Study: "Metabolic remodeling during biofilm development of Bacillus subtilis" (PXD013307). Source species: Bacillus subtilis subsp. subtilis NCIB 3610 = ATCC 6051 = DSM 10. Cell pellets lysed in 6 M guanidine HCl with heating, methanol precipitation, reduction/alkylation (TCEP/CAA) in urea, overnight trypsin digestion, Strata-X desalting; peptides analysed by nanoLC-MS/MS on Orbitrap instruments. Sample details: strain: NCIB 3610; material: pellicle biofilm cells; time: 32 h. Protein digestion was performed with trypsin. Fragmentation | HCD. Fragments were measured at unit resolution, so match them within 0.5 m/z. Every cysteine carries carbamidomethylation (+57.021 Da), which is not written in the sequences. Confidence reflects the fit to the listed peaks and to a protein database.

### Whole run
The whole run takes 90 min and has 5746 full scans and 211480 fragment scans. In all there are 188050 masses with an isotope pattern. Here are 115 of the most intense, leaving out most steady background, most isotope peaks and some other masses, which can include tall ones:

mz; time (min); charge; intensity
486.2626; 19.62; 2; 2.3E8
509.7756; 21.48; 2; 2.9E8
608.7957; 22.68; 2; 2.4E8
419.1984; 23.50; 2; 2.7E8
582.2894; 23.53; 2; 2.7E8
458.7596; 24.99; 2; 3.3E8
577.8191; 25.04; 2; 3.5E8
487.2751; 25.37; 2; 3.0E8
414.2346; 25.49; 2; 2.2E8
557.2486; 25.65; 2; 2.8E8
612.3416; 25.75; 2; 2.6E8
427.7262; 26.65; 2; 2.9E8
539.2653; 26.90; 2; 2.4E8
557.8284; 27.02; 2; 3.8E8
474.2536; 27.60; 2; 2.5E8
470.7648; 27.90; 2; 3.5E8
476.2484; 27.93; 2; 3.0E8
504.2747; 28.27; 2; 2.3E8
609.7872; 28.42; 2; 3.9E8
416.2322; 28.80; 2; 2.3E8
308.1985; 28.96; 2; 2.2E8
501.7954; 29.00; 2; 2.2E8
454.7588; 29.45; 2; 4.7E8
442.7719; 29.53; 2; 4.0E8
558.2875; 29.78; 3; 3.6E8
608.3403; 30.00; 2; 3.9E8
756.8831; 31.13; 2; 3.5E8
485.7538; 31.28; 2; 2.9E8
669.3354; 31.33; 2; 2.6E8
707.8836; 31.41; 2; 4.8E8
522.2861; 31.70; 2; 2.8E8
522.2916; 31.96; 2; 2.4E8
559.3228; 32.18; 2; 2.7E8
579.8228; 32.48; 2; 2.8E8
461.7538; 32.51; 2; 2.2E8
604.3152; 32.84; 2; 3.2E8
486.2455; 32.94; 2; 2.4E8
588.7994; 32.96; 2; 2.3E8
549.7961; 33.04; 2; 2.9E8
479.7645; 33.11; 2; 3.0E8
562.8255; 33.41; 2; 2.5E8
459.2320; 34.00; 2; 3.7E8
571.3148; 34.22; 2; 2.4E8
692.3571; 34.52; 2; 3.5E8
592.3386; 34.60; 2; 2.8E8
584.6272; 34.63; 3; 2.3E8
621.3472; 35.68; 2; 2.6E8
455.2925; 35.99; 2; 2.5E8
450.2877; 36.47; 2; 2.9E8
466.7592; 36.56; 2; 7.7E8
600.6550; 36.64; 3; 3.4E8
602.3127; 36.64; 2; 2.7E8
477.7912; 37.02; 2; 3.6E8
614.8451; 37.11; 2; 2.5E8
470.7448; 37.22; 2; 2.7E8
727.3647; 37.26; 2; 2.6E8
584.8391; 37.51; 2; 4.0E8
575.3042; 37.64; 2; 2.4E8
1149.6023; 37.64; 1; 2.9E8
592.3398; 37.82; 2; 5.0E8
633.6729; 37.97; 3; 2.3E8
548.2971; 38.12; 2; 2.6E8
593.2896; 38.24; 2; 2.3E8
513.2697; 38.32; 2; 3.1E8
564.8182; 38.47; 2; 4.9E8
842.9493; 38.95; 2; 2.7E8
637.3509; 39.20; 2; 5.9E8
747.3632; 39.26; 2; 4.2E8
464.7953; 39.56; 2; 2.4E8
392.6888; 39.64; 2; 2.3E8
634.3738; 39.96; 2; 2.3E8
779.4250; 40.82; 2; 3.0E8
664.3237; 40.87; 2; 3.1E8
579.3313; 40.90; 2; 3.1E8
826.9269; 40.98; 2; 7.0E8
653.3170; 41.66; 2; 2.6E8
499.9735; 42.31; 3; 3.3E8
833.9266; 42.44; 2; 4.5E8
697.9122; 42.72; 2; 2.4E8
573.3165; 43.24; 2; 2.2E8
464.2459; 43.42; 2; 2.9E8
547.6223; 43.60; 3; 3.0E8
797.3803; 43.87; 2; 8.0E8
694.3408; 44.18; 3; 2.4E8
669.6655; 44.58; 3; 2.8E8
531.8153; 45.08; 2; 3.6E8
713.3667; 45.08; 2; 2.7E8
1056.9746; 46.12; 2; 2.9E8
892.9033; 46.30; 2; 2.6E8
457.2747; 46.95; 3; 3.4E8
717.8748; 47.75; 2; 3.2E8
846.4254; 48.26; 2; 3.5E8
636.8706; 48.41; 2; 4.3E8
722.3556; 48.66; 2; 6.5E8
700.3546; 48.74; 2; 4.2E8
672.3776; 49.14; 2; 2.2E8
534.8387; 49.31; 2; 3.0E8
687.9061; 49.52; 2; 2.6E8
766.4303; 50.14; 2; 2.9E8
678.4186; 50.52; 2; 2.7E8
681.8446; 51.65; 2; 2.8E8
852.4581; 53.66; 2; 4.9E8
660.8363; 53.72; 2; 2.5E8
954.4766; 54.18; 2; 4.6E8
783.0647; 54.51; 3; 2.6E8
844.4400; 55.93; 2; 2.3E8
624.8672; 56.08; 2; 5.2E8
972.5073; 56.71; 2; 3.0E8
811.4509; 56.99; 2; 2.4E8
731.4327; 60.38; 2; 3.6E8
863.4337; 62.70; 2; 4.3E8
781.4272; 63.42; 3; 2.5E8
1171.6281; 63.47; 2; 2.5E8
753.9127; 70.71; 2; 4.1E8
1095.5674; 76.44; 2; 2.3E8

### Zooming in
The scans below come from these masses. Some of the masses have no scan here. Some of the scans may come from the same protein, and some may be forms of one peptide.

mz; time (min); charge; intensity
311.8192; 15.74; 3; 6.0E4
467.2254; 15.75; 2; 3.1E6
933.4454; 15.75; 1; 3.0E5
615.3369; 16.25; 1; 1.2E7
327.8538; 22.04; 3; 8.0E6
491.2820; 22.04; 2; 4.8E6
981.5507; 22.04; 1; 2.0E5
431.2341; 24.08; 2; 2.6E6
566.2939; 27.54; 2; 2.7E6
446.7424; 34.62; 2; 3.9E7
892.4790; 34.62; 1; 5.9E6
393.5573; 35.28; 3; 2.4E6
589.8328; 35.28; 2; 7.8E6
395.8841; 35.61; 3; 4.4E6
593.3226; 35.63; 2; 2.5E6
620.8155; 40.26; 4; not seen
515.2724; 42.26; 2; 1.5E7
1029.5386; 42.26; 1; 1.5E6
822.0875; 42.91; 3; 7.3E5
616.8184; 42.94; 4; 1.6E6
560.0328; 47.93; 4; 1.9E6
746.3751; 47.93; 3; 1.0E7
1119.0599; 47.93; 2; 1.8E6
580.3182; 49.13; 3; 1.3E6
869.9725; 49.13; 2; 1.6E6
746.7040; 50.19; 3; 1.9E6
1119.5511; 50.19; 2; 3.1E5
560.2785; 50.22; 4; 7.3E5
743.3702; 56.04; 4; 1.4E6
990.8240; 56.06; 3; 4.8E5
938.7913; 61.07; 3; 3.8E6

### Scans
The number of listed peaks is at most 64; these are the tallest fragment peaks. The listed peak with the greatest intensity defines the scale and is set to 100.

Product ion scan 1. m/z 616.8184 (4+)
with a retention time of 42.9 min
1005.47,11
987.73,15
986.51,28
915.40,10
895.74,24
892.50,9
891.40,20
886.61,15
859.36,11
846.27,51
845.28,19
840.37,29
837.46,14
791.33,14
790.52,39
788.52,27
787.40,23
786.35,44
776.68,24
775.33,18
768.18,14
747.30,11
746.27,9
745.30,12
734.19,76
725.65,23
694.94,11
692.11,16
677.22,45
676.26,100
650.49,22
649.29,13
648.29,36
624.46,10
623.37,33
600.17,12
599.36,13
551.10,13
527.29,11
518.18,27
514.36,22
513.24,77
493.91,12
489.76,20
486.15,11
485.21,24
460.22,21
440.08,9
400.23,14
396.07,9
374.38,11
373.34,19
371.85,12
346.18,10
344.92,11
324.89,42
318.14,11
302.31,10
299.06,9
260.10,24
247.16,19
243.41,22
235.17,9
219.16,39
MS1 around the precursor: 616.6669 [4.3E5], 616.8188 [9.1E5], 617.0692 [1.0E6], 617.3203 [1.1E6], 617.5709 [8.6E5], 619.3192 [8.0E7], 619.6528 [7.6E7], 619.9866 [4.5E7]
Candidates, best first:
1) ARDGLYVNGMHHDLVYYSLLK [0.99]
Ions assigned: 260.10 y2, 373.34 y3, 460.22 y4, 623.37 y5, 786.35 y6, 788.52 y13++, 845.28 y14++, 513.24 b5, 775.33 b7, 734.19 b13++, 790.52 b14++, 840.37 b15++, 485.21 a5, 648.29 a6, 747.30 a7, 676.26 b6 or b12++, 514.36 b5 13C, 624.46 y5 13C, 787.40 y6 13C

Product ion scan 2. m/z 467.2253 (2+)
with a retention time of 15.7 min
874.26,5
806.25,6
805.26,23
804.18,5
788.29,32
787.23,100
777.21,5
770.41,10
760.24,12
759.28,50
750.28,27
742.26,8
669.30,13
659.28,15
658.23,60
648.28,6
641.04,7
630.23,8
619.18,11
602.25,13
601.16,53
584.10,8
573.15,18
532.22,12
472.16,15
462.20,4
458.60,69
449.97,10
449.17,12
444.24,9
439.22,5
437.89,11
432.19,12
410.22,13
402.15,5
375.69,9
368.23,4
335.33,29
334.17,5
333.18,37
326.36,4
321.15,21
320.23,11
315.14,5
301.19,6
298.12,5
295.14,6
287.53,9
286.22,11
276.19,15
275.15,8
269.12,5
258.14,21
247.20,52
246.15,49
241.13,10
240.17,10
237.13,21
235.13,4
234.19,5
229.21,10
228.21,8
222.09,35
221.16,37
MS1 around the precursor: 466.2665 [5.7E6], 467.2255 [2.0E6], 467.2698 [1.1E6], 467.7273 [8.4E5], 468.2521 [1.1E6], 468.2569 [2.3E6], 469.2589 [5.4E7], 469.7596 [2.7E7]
Candidates, best first:
1) REWEGEK [0.99]
Ions assigned: 276.19 y2, 333.18 y3, 462.20 y4, 648.28 y5, 777.21 y6, 286.22 b2, 472.16 b3, 601.16 b4, 658.23 b5, 787.23 b6, 315.14 y3-H2O, 269.12 b2-NH3, 584.10 b4-NH3, 258.14 a2, 444.24 a3 or y4-H2O, 630.23 y5-H2O or a5, 602.25 b4 13C, 659.28 b5 13C, 788.29 b6 13C

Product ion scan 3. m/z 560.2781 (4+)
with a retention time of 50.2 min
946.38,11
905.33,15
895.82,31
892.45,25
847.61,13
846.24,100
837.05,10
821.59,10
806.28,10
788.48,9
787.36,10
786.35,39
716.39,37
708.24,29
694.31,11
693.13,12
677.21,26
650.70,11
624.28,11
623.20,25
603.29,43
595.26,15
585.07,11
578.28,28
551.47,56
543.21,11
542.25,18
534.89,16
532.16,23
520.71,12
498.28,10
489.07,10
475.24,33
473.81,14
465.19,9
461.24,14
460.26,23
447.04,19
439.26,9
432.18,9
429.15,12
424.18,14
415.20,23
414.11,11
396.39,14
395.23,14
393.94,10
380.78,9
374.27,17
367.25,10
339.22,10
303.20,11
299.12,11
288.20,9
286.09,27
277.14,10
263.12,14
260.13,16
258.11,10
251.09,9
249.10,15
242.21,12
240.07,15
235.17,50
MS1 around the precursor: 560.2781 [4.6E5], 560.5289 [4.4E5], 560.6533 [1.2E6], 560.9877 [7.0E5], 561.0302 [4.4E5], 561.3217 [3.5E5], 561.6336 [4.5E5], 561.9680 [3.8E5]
Relative to scan 1, this peptide measures about 226.16 Da lighter. Recurring here: scan 1's y2, y4 and y6. Moved by the same mass, divided by the ion's charge: scan 1's b14++ to 677.21 (b12++ here).
Candidates, best first:
1) DGLYVN(deam)GMHHDLVYYSLLK [0.95]
Ions assigned: 260.13 y2, 460.26 y4, 786.35 y6, 846.24 y14++, 895.82 y15++, 286.09 b3, 677.21 b12++, 258.11 a3, 787.36 y6 13C

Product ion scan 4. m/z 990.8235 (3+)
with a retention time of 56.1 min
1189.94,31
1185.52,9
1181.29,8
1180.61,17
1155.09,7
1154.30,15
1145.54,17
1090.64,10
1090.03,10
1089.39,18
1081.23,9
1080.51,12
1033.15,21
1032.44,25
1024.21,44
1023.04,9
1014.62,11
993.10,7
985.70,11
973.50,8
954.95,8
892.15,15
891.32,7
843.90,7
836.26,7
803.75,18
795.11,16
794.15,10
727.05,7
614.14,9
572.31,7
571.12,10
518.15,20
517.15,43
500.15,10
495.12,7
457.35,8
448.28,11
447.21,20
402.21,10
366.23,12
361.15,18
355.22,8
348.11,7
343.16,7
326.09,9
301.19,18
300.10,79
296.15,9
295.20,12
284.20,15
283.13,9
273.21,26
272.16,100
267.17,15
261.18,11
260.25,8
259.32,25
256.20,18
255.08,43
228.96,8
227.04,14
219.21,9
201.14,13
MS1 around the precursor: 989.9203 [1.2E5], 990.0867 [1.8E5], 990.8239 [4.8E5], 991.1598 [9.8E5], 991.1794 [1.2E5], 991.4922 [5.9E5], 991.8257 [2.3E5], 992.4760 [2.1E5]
Candidates, best first:
1) WLFFAENPSSADTYRETIIPDWRR [0.90]
Ions assigned: 517.15 y3, 259.32 y3++, 1185.52 y9, 803.75 y12++, 1032.44 y17++, 1089.39 y18++, 300.10 b2, 447.21 b3, 500.15 y3-NH3, 272.16 a2

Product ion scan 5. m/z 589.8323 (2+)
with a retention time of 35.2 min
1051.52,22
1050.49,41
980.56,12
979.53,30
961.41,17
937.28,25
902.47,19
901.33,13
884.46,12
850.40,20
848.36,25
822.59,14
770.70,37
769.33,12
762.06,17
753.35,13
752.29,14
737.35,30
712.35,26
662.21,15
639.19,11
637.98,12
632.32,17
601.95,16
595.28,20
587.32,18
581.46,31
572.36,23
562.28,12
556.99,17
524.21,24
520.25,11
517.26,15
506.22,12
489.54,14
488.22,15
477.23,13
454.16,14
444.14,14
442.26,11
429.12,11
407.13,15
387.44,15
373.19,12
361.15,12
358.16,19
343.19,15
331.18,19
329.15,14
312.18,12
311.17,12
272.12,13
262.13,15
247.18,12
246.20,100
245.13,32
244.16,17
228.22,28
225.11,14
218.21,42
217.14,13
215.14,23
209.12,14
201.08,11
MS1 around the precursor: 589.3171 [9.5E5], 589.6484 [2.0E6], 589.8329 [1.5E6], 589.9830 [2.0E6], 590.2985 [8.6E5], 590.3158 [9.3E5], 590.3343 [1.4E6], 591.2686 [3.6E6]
Candidates, best first:
1) KAEIGYWIAK [0.99]
Ions assigned: 218.21 y2, 331.18 y3, 517.26 y4, 737.35 y6, 850.40 y7, 979.53 y8, 1050.49 y9, 329.15 b3, 442.26 b4, 662.21 b6, 848.36 b7, 961.41 b8, 201.08 y2-NH3, 311.17 b3-H2O, 312.18 b3-NH3, 980.56 y8 13C, 1051.52 y9 13C

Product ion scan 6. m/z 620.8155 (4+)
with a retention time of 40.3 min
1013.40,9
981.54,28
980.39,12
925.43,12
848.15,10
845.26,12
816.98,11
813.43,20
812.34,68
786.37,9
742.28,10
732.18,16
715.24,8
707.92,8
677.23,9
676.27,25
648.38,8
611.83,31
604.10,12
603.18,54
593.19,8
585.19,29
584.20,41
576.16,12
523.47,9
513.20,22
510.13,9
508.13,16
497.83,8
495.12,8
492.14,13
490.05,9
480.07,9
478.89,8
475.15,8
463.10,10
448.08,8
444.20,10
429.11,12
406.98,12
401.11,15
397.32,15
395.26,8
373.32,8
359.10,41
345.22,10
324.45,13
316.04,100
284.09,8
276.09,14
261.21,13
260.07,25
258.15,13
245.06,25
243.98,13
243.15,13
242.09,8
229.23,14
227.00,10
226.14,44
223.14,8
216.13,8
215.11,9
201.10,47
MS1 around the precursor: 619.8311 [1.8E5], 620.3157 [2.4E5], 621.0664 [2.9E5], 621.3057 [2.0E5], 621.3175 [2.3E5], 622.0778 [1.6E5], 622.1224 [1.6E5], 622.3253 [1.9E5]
Compared with scan 1, the neutral mass is about 15.99 Da heavier. Recurring here: that scan's b5, y2, y3 and y6. Moved by the same mass, divided by the ion's charge: that scan's b15++ to 848.15.
Candidates, best first:
1) ARDGLYVNGM(ox)HHDLVYYSLLK [0.90]
Ions assigned: 260.07 y2, 373.32 y3, 786.37 y6, 201.10 b4++, 513.20 b5, 676.27 b6, 848.15 b15++, 242.09 y2-H2O, 243.15 y2-NH3, 981.54 y8-NH3, 677.23 b6 13C

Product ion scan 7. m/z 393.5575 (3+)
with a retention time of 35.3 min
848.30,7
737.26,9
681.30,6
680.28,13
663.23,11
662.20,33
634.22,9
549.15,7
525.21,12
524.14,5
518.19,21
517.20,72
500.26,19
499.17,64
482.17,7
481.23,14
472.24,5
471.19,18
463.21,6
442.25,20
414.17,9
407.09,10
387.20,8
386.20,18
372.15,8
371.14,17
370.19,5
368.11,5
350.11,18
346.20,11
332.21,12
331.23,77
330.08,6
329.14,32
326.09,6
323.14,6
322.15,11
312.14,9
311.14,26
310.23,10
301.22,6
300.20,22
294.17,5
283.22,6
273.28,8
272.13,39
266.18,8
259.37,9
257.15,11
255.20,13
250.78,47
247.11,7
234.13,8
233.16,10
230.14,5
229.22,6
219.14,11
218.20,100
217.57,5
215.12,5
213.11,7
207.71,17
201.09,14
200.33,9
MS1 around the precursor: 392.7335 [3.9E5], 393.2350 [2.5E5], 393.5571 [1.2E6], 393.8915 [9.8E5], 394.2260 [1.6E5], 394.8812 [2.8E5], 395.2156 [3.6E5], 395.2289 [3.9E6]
Same neutral mass as scan 5, in a different charge state and at about the same time. Shared peaks include that scan's b3, b4, b6, b7, y2, y3, y4 and y6.
Candidates, best first:
1) KAEIGYWIAK [0.99]
Ions assigned: 218.20 y2, 331.23 y3, 517.20 y4, 259.37 y4++, 680.28 y5, 737.26 y6, 329.14 b3, 442.25 b4, 662.20 b6, 848.30 b7, 201.09 y2-NH3, 311.14 b3-H2O, 414.17 a4, 499.17 b5 or y4-H2O, 518.19 y4 13C, 663.23 b6 13C, 681.30 y5 13C

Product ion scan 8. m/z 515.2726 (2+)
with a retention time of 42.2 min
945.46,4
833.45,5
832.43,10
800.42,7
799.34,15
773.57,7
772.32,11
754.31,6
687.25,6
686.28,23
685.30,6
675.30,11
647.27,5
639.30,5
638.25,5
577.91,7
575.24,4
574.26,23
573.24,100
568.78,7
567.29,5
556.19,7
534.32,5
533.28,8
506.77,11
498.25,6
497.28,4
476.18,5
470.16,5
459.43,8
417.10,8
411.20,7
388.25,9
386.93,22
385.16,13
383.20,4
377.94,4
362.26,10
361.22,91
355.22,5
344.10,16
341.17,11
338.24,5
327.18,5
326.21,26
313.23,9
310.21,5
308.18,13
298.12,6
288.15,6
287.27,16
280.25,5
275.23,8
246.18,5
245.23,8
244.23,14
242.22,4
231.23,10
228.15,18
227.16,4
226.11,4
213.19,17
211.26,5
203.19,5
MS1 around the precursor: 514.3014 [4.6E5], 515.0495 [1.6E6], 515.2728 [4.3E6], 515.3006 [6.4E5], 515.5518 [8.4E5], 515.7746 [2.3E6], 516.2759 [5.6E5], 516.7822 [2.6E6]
Candidates, best first:
1) ETIIPDWR [0.99]
Ions assigned: 361.22 y2, 476.18 y3, 573.24 y4, 287.27 y4++, 686.28 y5, 799.34 y6, 231.23 b2, 344.10 b3, 556.19 y4-NH3, 326.21 b3-H2O, 362.26 y2 13C, 574.26 y4 13C, 687.25 y5 13C, 800.42 y6 13C

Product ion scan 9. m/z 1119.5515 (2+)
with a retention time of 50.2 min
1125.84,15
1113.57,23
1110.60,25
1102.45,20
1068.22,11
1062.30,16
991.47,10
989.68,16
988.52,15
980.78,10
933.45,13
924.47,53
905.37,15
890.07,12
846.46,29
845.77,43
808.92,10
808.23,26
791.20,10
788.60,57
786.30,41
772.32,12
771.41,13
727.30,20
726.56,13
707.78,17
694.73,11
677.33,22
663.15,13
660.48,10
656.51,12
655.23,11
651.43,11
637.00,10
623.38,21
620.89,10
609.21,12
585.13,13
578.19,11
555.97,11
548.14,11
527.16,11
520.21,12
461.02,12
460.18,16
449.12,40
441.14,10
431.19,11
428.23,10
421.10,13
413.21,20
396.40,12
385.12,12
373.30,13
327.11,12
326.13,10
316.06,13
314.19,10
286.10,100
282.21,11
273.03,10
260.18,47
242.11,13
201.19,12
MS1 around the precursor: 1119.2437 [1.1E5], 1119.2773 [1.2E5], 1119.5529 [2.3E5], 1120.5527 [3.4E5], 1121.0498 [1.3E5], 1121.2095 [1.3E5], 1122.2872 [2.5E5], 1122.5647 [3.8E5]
Same neutral mass as scan 3, in a different charge state and at about the same time. Shared peaks include scan 3's b3, y2, y4, y6 and y14++.
Candidates, best first:
1) DGLYVN(deam)GMHHDLVYYSLLK [0.98]
Ions assigned: 260.18 y2, 373.30 y3, 460.18 y4, 623.38 y5, 786.30 y6, 1113.57 y9, 788.60 y13++, 845.77 y14++, 286.10 b3, 449.12 b4, 548.14 b5, 663.15 b6, 988.52 b9, 242.11 y2-H2O, 431.19 b4-H2O, 421.10 a4, 520.21 a5, 1110.60 precursor-H2O++

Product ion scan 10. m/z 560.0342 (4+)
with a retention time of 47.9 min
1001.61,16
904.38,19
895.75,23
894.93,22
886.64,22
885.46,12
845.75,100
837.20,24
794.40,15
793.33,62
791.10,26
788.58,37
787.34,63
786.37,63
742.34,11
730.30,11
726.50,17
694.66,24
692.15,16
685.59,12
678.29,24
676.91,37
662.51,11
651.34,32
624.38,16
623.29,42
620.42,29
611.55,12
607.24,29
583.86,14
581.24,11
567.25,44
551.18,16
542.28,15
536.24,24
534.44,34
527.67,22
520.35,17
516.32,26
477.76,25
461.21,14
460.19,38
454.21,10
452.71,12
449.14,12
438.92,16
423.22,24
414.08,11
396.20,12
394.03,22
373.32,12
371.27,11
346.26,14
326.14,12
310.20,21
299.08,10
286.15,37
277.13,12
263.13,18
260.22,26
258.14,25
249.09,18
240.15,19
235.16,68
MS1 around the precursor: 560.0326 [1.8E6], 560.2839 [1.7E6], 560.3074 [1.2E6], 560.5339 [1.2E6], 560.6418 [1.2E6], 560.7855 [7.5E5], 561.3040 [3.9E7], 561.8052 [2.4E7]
Compared with scan 3, this peptide measures about 0.98 Da lighter. Shared peaks include that scan's b3, b12++, y2, y4, y6 and y14++.
Candidates, best first:
1) DGLYVNGMHHDLVYYSLLK [0.99]
Ions assigned: 260.22 y2, 373.32 y3, 460.19 y4, 623.29 y5, 786.37 y6, 885.46 y7, 694.66 y11++, 845.75 y14++, 894.93 y15++, 651.34 y16+++, 286.15 b3, 449.14 b4, 620.42 b11++, 676.91 b12++, 726.50 b13++, 258.14 a3, 461.21 y4 13C, 624.38 y5 13C

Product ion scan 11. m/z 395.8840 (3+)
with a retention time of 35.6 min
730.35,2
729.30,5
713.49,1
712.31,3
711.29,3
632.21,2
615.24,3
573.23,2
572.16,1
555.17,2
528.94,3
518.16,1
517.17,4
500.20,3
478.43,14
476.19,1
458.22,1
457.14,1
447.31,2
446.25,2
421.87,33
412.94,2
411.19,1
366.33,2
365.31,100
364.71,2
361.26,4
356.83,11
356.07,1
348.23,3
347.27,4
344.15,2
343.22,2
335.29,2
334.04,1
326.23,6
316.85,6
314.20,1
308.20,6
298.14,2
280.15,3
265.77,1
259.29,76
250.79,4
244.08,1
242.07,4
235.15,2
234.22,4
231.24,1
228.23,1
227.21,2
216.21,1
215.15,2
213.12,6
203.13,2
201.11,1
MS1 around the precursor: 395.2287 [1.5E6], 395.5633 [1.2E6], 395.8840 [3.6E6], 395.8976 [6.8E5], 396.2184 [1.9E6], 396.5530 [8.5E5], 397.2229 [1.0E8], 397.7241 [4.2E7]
Relative to scan 8, this peptide measures about 156.10 Da heavier. Moved by the same mass, divided by the ion's charge: that scan's y2 to 517.17 (y3 here), y3 to 632.21 (y4 here), y4 to 729.30 (y5 here), y4++ to 365.31 (y5++ here).
Candidates, best first:
1) ETIIPDWRR [0.99]
Ions assigned: 517.17 y3, 259.29 y3++, 632.21 y4, 316.85 y4++, 729.30 y5, 365.31 y5++, 421.87 y6++, 478.43 y7++, 528.94 y8++, 213.12 b2-H2O, 518.16 y3 13C, 730.35 y5 13C

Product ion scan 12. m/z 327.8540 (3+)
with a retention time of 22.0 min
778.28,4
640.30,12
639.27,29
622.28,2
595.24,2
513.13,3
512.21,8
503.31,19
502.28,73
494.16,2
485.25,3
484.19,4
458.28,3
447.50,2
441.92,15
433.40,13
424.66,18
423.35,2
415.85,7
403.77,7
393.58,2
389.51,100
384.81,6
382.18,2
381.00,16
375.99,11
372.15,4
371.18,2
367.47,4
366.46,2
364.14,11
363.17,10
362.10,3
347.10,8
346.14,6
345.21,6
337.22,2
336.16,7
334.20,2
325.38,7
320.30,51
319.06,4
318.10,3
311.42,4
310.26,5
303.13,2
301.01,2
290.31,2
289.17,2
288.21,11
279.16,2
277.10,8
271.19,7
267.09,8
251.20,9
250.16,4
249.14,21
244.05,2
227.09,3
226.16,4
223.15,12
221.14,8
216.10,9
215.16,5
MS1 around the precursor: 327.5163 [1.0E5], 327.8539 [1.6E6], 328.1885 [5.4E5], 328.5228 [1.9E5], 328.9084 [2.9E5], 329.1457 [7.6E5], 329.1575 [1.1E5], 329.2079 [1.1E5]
Candidates, best first:
1) VNEHITIR [0.99]
Ions assigned: 288.21 y2, 389.51 y3, 502.28 y4, 639.27 y5, 320.30 y5++, 384.81 y6++, 441.92 y7++, 503.31 y4 13C, 640.30 y5 13C

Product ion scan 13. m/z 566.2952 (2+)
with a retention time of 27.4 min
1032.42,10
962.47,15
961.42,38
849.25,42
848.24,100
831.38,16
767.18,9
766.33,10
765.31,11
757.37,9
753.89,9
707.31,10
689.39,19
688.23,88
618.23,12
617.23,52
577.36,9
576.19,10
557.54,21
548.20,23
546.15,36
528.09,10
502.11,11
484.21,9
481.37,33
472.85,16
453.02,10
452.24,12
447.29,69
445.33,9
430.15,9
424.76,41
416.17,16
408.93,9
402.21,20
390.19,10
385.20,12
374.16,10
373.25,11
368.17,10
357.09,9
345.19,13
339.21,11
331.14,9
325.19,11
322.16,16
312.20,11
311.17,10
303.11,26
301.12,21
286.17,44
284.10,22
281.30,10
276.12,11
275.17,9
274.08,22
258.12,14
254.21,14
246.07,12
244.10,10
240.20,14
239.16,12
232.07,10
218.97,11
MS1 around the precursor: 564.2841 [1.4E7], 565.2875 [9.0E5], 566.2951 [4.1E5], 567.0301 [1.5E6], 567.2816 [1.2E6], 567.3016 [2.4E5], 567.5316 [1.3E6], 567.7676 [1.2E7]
Candidates, best first:
1) VAICAAVGNEK [0.99]
Ions assigned: 276.12 y2, 390.19 y3, 447.29 y4, 546.15 y5, 617.23 y6, 688.23 y7, 848.24 y8, 424.76 y8++, 961.42 y9, 481.37 y9++, 1032.42 y10, 284.10 b3, 430.15 y4-NH3, 416.17 a4, 618.23 y6 13C, 689.39 y7 13C, 849.25 y8 13C, 962.47 y9 13C

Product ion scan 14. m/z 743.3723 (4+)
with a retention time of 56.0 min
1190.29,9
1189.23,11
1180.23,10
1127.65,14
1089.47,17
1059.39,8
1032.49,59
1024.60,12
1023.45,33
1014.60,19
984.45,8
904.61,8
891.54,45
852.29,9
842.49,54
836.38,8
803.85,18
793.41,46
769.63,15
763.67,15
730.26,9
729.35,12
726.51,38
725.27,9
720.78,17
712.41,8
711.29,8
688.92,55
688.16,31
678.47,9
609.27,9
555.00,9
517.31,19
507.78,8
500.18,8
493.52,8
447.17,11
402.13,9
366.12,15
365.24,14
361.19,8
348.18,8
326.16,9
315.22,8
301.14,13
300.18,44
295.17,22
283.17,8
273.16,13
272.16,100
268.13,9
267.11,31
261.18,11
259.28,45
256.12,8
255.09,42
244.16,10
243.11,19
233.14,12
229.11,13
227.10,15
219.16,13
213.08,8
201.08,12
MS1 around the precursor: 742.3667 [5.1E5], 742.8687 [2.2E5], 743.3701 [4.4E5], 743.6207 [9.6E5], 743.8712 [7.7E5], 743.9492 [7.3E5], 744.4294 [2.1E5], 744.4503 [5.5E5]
The same neutral mass as scan 4, in a different charge state and at about the same time. Shared peaks include that scan's b2, b3, y3, y3++, y12++, y17++ and y18++.
Candidates, best first:
1) WLFFAENPSSADTYRETIIPDWRR [0.90]
Ions assigned: 517.31 y3, 259.28 y3++, 729.35 y5, 365.24 y5++, 842.49 y6, 803.85 y12++, 1032.49 y17++, 1089.47 y18++, 726.51 y18+++, 769.63 y19+++, 1189.23 y20++, 793.41 y20+++, 300.18 b2, 447.17 b3, 500.18 y3-NH3, 711.29 y5-H2O, 712.41 y5-NH3, 272.16 a2, 891.54 y22+++ or b7-NH3

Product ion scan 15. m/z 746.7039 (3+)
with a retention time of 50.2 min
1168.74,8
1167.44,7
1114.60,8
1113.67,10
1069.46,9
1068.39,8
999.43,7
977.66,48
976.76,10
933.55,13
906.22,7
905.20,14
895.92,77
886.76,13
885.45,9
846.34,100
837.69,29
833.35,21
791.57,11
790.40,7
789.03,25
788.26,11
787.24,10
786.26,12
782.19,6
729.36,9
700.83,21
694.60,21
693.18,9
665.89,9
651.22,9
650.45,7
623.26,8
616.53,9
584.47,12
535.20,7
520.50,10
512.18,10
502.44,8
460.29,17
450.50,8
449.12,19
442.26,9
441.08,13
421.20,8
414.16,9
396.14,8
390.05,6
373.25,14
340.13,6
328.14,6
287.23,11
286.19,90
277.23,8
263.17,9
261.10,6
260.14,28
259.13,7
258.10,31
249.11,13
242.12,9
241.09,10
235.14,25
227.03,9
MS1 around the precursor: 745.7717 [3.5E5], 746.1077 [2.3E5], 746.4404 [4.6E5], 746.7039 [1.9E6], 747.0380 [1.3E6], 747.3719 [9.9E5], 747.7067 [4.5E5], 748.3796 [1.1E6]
The same neutral mass as scan 9, in a different charge state and at about the same time. Shared peaks include scan 9's b4, y2, y3, y4, y5, y6, y9 and y13++.
Candidates, best first:
1) DGLYVN(deam)GMHHDLVYYSLLK [0.60]
2) another sequence or form [0.40]
Ions assigned: 260.14 y2, 373.25 y3, 460.29 y4, 623.26 y5, 786.26 y6, 885.45 y7, 1113.67 y9, 694.60 y11++, 788.26 y13++, 846.34 y14++, 895.92 y15++, 286.19 b3, 449.12 b4, 933.55 b16++, 833.35 b8-H2O, 258.10 a3, 421.20 a4, 1114.60 y9 13C

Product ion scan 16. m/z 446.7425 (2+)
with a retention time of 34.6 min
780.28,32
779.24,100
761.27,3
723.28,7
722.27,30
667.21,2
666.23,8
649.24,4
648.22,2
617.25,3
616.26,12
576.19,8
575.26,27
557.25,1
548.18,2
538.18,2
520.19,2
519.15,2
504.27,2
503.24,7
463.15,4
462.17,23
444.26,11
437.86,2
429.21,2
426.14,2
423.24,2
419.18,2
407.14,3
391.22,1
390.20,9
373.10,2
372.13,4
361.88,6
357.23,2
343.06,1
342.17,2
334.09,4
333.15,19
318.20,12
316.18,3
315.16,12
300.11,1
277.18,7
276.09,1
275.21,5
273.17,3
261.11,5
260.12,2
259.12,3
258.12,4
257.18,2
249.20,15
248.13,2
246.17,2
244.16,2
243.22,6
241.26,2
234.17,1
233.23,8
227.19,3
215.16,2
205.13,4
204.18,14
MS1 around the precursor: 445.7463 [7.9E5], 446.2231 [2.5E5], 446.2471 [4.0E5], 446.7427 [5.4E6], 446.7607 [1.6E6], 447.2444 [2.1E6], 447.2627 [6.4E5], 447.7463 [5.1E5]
Candidates, best first:
1) IGFLEEGK [0.95]
Ions assigned: 204.18 y2, 333.15 y3, 462.17 y4, 575.26 y5, 722.27 y6, 779.24 y7, 390.20 y7++, 318.20 b3, 315.16 y3-H2O, 444.26 y4-H2O, 761.27 y7-H2O, 463.15 y4 13C, 576.19 y5 13C, 723.28 y6 13C, 780.28 y7 13C

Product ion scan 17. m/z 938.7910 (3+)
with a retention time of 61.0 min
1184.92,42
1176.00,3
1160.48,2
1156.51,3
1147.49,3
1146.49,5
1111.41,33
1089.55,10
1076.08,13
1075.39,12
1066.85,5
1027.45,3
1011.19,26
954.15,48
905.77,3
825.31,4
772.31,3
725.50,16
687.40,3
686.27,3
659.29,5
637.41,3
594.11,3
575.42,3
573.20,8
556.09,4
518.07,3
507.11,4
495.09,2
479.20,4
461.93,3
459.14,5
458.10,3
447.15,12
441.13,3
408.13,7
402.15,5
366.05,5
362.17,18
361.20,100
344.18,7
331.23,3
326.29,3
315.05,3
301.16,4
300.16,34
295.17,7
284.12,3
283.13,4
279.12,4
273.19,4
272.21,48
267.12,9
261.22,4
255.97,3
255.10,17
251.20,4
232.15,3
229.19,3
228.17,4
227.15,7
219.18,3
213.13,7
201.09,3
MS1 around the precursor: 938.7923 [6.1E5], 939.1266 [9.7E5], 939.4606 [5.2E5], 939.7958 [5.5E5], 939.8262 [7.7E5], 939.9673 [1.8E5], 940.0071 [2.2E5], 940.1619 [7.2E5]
Compared with scan 4, the neutral mass is about 156.10 Da lighter. Recurring here: scan 4's b2 and b3. Shifted by that mass, divided by the ion's charge: scan 4's y3 to 361.20 (y2 here), y12++ to 725.50 (y11++ here), y17++ to 954.15 (y16++ here), y18++ to 1011.19 (y17++ here).
Candidates, best first:
1) WLFFAENPSSADTYRETIIPDWR [0.99]
Ions assigned: 361.20 y2, 573.20 y4, 686.27 y5, 725.50 y11++, 954.15 y16++, 1011.19 y17++, 1111.41 y19++, 1184.92 y20++, 300.16 b2, 447.15 b3, 459.14 y3-NH3, 272.21 a2, 1075.39 y18++ or b9-NH3, 362.17 y2 13C

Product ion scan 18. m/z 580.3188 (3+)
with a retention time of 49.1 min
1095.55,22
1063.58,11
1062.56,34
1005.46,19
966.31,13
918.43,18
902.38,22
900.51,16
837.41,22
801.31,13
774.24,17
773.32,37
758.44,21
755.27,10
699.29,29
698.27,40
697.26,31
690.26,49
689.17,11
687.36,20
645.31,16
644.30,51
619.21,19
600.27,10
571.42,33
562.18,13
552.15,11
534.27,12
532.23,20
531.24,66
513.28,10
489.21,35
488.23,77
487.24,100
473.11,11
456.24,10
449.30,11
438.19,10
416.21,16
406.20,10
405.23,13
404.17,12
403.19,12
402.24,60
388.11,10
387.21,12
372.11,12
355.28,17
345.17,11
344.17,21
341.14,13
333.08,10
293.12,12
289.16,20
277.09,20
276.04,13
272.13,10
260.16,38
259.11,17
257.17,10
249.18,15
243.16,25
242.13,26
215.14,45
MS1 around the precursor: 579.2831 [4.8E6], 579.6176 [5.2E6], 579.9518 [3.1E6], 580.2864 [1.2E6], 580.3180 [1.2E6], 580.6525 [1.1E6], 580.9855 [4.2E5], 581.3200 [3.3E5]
Candidates, best first:
1) KLITYAFEELELNR [0.99]
Ions assigned: 289.16 y2, 402.24 y3, 531.24 y4, 644.30 y5, 773.32 y6, 387.21 y6++, 902.38 y7, 242.13 b2, 355.28 b3, 456.24 b4, 690.26 b6, 837.41 b7, 1095.55 b9, 403.19 y3 13C, 532.23 y4 13C, 645.31 y5 13C, 774.24 y6 13C

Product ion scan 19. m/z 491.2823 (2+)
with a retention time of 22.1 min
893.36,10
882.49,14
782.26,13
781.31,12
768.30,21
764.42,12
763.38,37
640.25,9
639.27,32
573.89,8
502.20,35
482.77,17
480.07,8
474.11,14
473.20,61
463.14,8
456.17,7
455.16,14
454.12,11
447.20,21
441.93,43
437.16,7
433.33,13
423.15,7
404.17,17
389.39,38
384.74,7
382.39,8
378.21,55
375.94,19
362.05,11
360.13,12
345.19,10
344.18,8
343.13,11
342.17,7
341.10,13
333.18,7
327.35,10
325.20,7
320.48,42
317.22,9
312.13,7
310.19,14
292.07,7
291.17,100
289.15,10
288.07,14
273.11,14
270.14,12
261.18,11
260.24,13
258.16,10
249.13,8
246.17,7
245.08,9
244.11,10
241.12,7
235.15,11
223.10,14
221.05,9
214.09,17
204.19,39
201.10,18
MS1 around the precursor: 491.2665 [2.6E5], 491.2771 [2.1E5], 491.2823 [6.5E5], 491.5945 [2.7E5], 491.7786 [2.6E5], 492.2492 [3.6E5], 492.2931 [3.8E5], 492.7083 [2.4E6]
The same neutral mass as scan 12, in a different charge state and at about the same time. Shared peaks include scan 12's y2, y4, y5, y5++, y6++ and y7++.
Candidates, best first:
1) VNEHITIR [0.90]
Ions assigned: 288.07 y2, 502.20 y4, 639.27 y5, 320.48 y5++, 768.30 y6, 384.74 y6++, 882.49 y7, 441.93 y7++, 214.09 b2, 343.13 b3, 480.07 b4, 270.14 y2-H2O, 463.14 b4-NH3, 640.25 y5 13C

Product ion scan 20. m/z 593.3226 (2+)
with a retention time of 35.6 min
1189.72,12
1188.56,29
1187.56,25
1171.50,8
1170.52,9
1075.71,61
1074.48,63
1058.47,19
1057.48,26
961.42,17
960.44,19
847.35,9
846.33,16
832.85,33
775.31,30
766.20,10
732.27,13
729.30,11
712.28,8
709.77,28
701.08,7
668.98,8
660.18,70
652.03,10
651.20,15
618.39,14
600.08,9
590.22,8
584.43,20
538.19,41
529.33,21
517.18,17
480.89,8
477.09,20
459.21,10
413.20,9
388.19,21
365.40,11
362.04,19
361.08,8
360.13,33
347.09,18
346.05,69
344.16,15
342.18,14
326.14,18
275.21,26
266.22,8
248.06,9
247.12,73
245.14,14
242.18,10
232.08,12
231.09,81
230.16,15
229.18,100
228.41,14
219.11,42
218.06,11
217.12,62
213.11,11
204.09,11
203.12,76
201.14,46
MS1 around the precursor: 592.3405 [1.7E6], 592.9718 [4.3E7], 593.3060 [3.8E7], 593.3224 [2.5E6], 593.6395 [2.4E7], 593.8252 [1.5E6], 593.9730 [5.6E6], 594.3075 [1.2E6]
The same neutral mass as scan 11, in a different charge state and at about the same time. The peaks in common include scan 11's y3, y5 and y5++.
Candidates, best first:
1) ETIIPDWRR [0.85]
2) another sequence or form [0.15]
Ions assigned: 517.18 y3, 729.30 y5, 365.40 y5++, 231.09 b2, 344.16 b3, 213.11 b2-H2O, 326.14 b3-H2O, 651.20 b6-H2O, 203.12 a2, 584.43 precursor-H2O++

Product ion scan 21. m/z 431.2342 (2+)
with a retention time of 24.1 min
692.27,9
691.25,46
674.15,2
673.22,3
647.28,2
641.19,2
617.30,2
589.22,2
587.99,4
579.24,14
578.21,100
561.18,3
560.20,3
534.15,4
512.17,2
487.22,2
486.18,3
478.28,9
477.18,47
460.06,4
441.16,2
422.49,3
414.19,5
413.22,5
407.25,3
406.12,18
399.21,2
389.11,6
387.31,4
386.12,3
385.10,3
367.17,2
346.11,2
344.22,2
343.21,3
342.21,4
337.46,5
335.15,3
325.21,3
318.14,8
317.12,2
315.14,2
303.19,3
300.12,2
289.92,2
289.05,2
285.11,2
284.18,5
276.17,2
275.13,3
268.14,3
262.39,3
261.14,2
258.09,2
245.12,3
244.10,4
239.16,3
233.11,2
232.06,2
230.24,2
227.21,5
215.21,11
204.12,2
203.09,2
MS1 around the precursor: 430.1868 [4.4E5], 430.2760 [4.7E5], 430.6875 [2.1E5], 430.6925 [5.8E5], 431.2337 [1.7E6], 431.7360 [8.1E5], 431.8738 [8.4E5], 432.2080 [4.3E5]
Candidates, best first:
1) GIITAACR [0.98]
Ions assigned: 335.15 y2, 406.12 y3, 477.18 y4, 578.21 y5, 691.25 y6, 284.18 b3, 385.10 b4, 318.14 y2-NH3, 389.11 y3-NH3, 560.20 y5-H2O, 561.18 y5-NH3, 367.17 b4-H2O, 407.25 y3 13C, 478.28 y4 13C, 579.24 y5 13C, 692.27 y6 13C

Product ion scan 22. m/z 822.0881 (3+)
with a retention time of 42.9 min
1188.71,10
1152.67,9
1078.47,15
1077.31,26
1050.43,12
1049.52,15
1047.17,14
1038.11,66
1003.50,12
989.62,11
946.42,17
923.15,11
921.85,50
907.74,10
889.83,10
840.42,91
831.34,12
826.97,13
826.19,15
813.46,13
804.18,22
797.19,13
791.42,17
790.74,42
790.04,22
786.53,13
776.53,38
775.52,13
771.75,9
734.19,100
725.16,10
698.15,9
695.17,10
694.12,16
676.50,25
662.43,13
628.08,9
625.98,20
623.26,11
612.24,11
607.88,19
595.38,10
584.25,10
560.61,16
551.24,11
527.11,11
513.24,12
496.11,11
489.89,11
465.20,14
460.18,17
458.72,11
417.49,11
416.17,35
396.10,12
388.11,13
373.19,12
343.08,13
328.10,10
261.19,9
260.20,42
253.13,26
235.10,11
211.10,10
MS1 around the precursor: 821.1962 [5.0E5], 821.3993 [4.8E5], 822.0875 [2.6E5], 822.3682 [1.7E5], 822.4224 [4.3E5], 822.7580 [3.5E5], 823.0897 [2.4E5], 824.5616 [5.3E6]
Same neutral mass as scan 1, in a different charge state and at about the same time. Recurring here: that scan's b7, b13++, b14++, y2, y3, y4, y5 and y6.
Candidates, best first:
1) ARDGLYVNGMHHDLVYYSLLK [0.99]
Ions assigned: 260.20 y2, 373.19 y3, 460.18 y4, 623.26 y5, 786.53 y6, 625.98 y10++, 343.08 b3, 513.24 b5, 775.52 b7, 946.42 b9, 1077.31 b10, 607.88 b11++, 734.19 b13++, 790.74 b14++, 921.85 b16++, 211.10 b2-NH3, 496.11 b5-NH3, 1078.47 b10 13C

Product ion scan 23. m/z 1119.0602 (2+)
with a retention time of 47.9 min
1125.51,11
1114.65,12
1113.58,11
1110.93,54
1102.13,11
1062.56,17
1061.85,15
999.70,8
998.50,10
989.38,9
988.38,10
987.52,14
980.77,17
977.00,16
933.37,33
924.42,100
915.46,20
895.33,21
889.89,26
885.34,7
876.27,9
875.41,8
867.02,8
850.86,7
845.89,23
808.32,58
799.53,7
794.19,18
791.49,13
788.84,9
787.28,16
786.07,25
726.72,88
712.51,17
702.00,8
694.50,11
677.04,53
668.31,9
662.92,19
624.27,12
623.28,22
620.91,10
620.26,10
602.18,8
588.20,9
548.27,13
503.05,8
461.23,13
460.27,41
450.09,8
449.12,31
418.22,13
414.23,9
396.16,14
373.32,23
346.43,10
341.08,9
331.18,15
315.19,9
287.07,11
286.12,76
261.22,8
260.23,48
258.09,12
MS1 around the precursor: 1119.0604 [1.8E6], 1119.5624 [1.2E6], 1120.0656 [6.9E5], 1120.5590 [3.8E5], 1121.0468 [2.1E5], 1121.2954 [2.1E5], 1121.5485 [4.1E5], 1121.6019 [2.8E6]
Same neutral mass as scan 10, in a different charge state and at about the same time. Shared peaks include that scan's b4, b12++, y2, y3, y4, y5, y7 and y11++.
Candidates, best first:
1) DGLYVNGMHHDLVYYSLLK [0.99]
Ions assigned: 260.23 y2, 373.32 y3, 460.27 y4, 623.28 y5, 885.34 y7, 998.50 y8, 1113.58 y9, 694.50 y11++, 286.12 b3, 449.12 b4, 548.27 b5, 987.52 b9, 677.04 b12++, 258.09 a3, 1110.93 precursor-NH3++, 450.09 b4 13C, 461.23 y4 13C, 624.27 y5 13C, 988.38 b9 13C

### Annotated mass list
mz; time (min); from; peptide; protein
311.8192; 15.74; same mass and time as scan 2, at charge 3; REWEGEK; ydaF
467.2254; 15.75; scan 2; REWEGEK; ydaF
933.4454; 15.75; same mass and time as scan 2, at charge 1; REWEGEK; ydaF
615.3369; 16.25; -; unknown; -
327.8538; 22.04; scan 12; VNEHITIR; ydaF
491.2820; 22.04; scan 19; VNEHITIR; ydaF
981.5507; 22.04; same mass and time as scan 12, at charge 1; VNEHITIR; ydaF
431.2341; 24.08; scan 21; GIITAACR; ydaF
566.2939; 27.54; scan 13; VAICAAVGNEK; ydaF
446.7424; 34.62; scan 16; IGFLEEGK; ydaF
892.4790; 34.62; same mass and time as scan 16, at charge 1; IGFLEEGK; ydaF
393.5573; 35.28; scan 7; KAEIGYWIAK; ydaF
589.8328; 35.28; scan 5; KAEIGYWIAK; ydaF
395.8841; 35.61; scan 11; ETIIPDWRR; ydaF
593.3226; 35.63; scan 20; ETIIPDWRR; ydaF
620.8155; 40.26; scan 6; ARDGLYVNGM(ox)HHDLVYYSLLK; ydaF
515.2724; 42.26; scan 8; ETIIPDWR; ydaF
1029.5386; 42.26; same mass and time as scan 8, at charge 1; ETIIPDWR; ydaF
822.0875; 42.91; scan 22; ARDGLYVNGMHHDLVYYSLLK; ydaF
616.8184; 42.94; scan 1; ARDGLYVNGMHHDLVYYSLLK; ydaF
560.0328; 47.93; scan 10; DGLYVNGMHHDLVYYSLLK; ydaF
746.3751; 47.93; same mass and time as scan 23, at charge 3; DGLYVNGMHHDLVYYSLLK; ydaF
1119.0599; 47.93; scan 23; DGLYVNGMHHDLVYYSLLK; ydaF
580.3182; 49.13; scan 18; KLITYAFEELELNR; ydaF
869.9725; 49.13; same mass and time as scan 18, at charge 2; KLITYAFEELELNR; ydaF
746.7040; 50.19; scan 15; DGLYVN(deam)GMHHDLVYYSLLK (uncertain); ydaF, if the peptide is right
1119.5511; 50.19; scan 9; DGLYVN(deam)GMHHDLVYYSLLK; ydaF
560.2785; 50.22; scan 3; DGLYVN(deam)GMHHDLVYYSLLK; ydaF
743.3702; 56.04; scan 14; WLFFAENPSSADTYRETIIPDWRR; ydaF
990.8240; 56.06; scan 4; WLFFAENPSSADTYRETIIPDWRR; ydaF
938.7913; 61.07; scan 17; WLFFAENPSSADTYRETIIPDWR; ydaF

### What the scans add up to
- Scans 1, 2, 3, 4, 5, 6, 7, 8, 9, 10, 11, 12, 13, 14, 16, 17, 18, 19, 20, 21, 22 and 23: 13 peptides of Putative ribosomal N-acetyltransferase YdaF (ydaF, P96579). These scans cover residues 6-13, 37-60, 93-102, 108-140 and 148-183 of its 183 residues. Scan 15 may belong here too.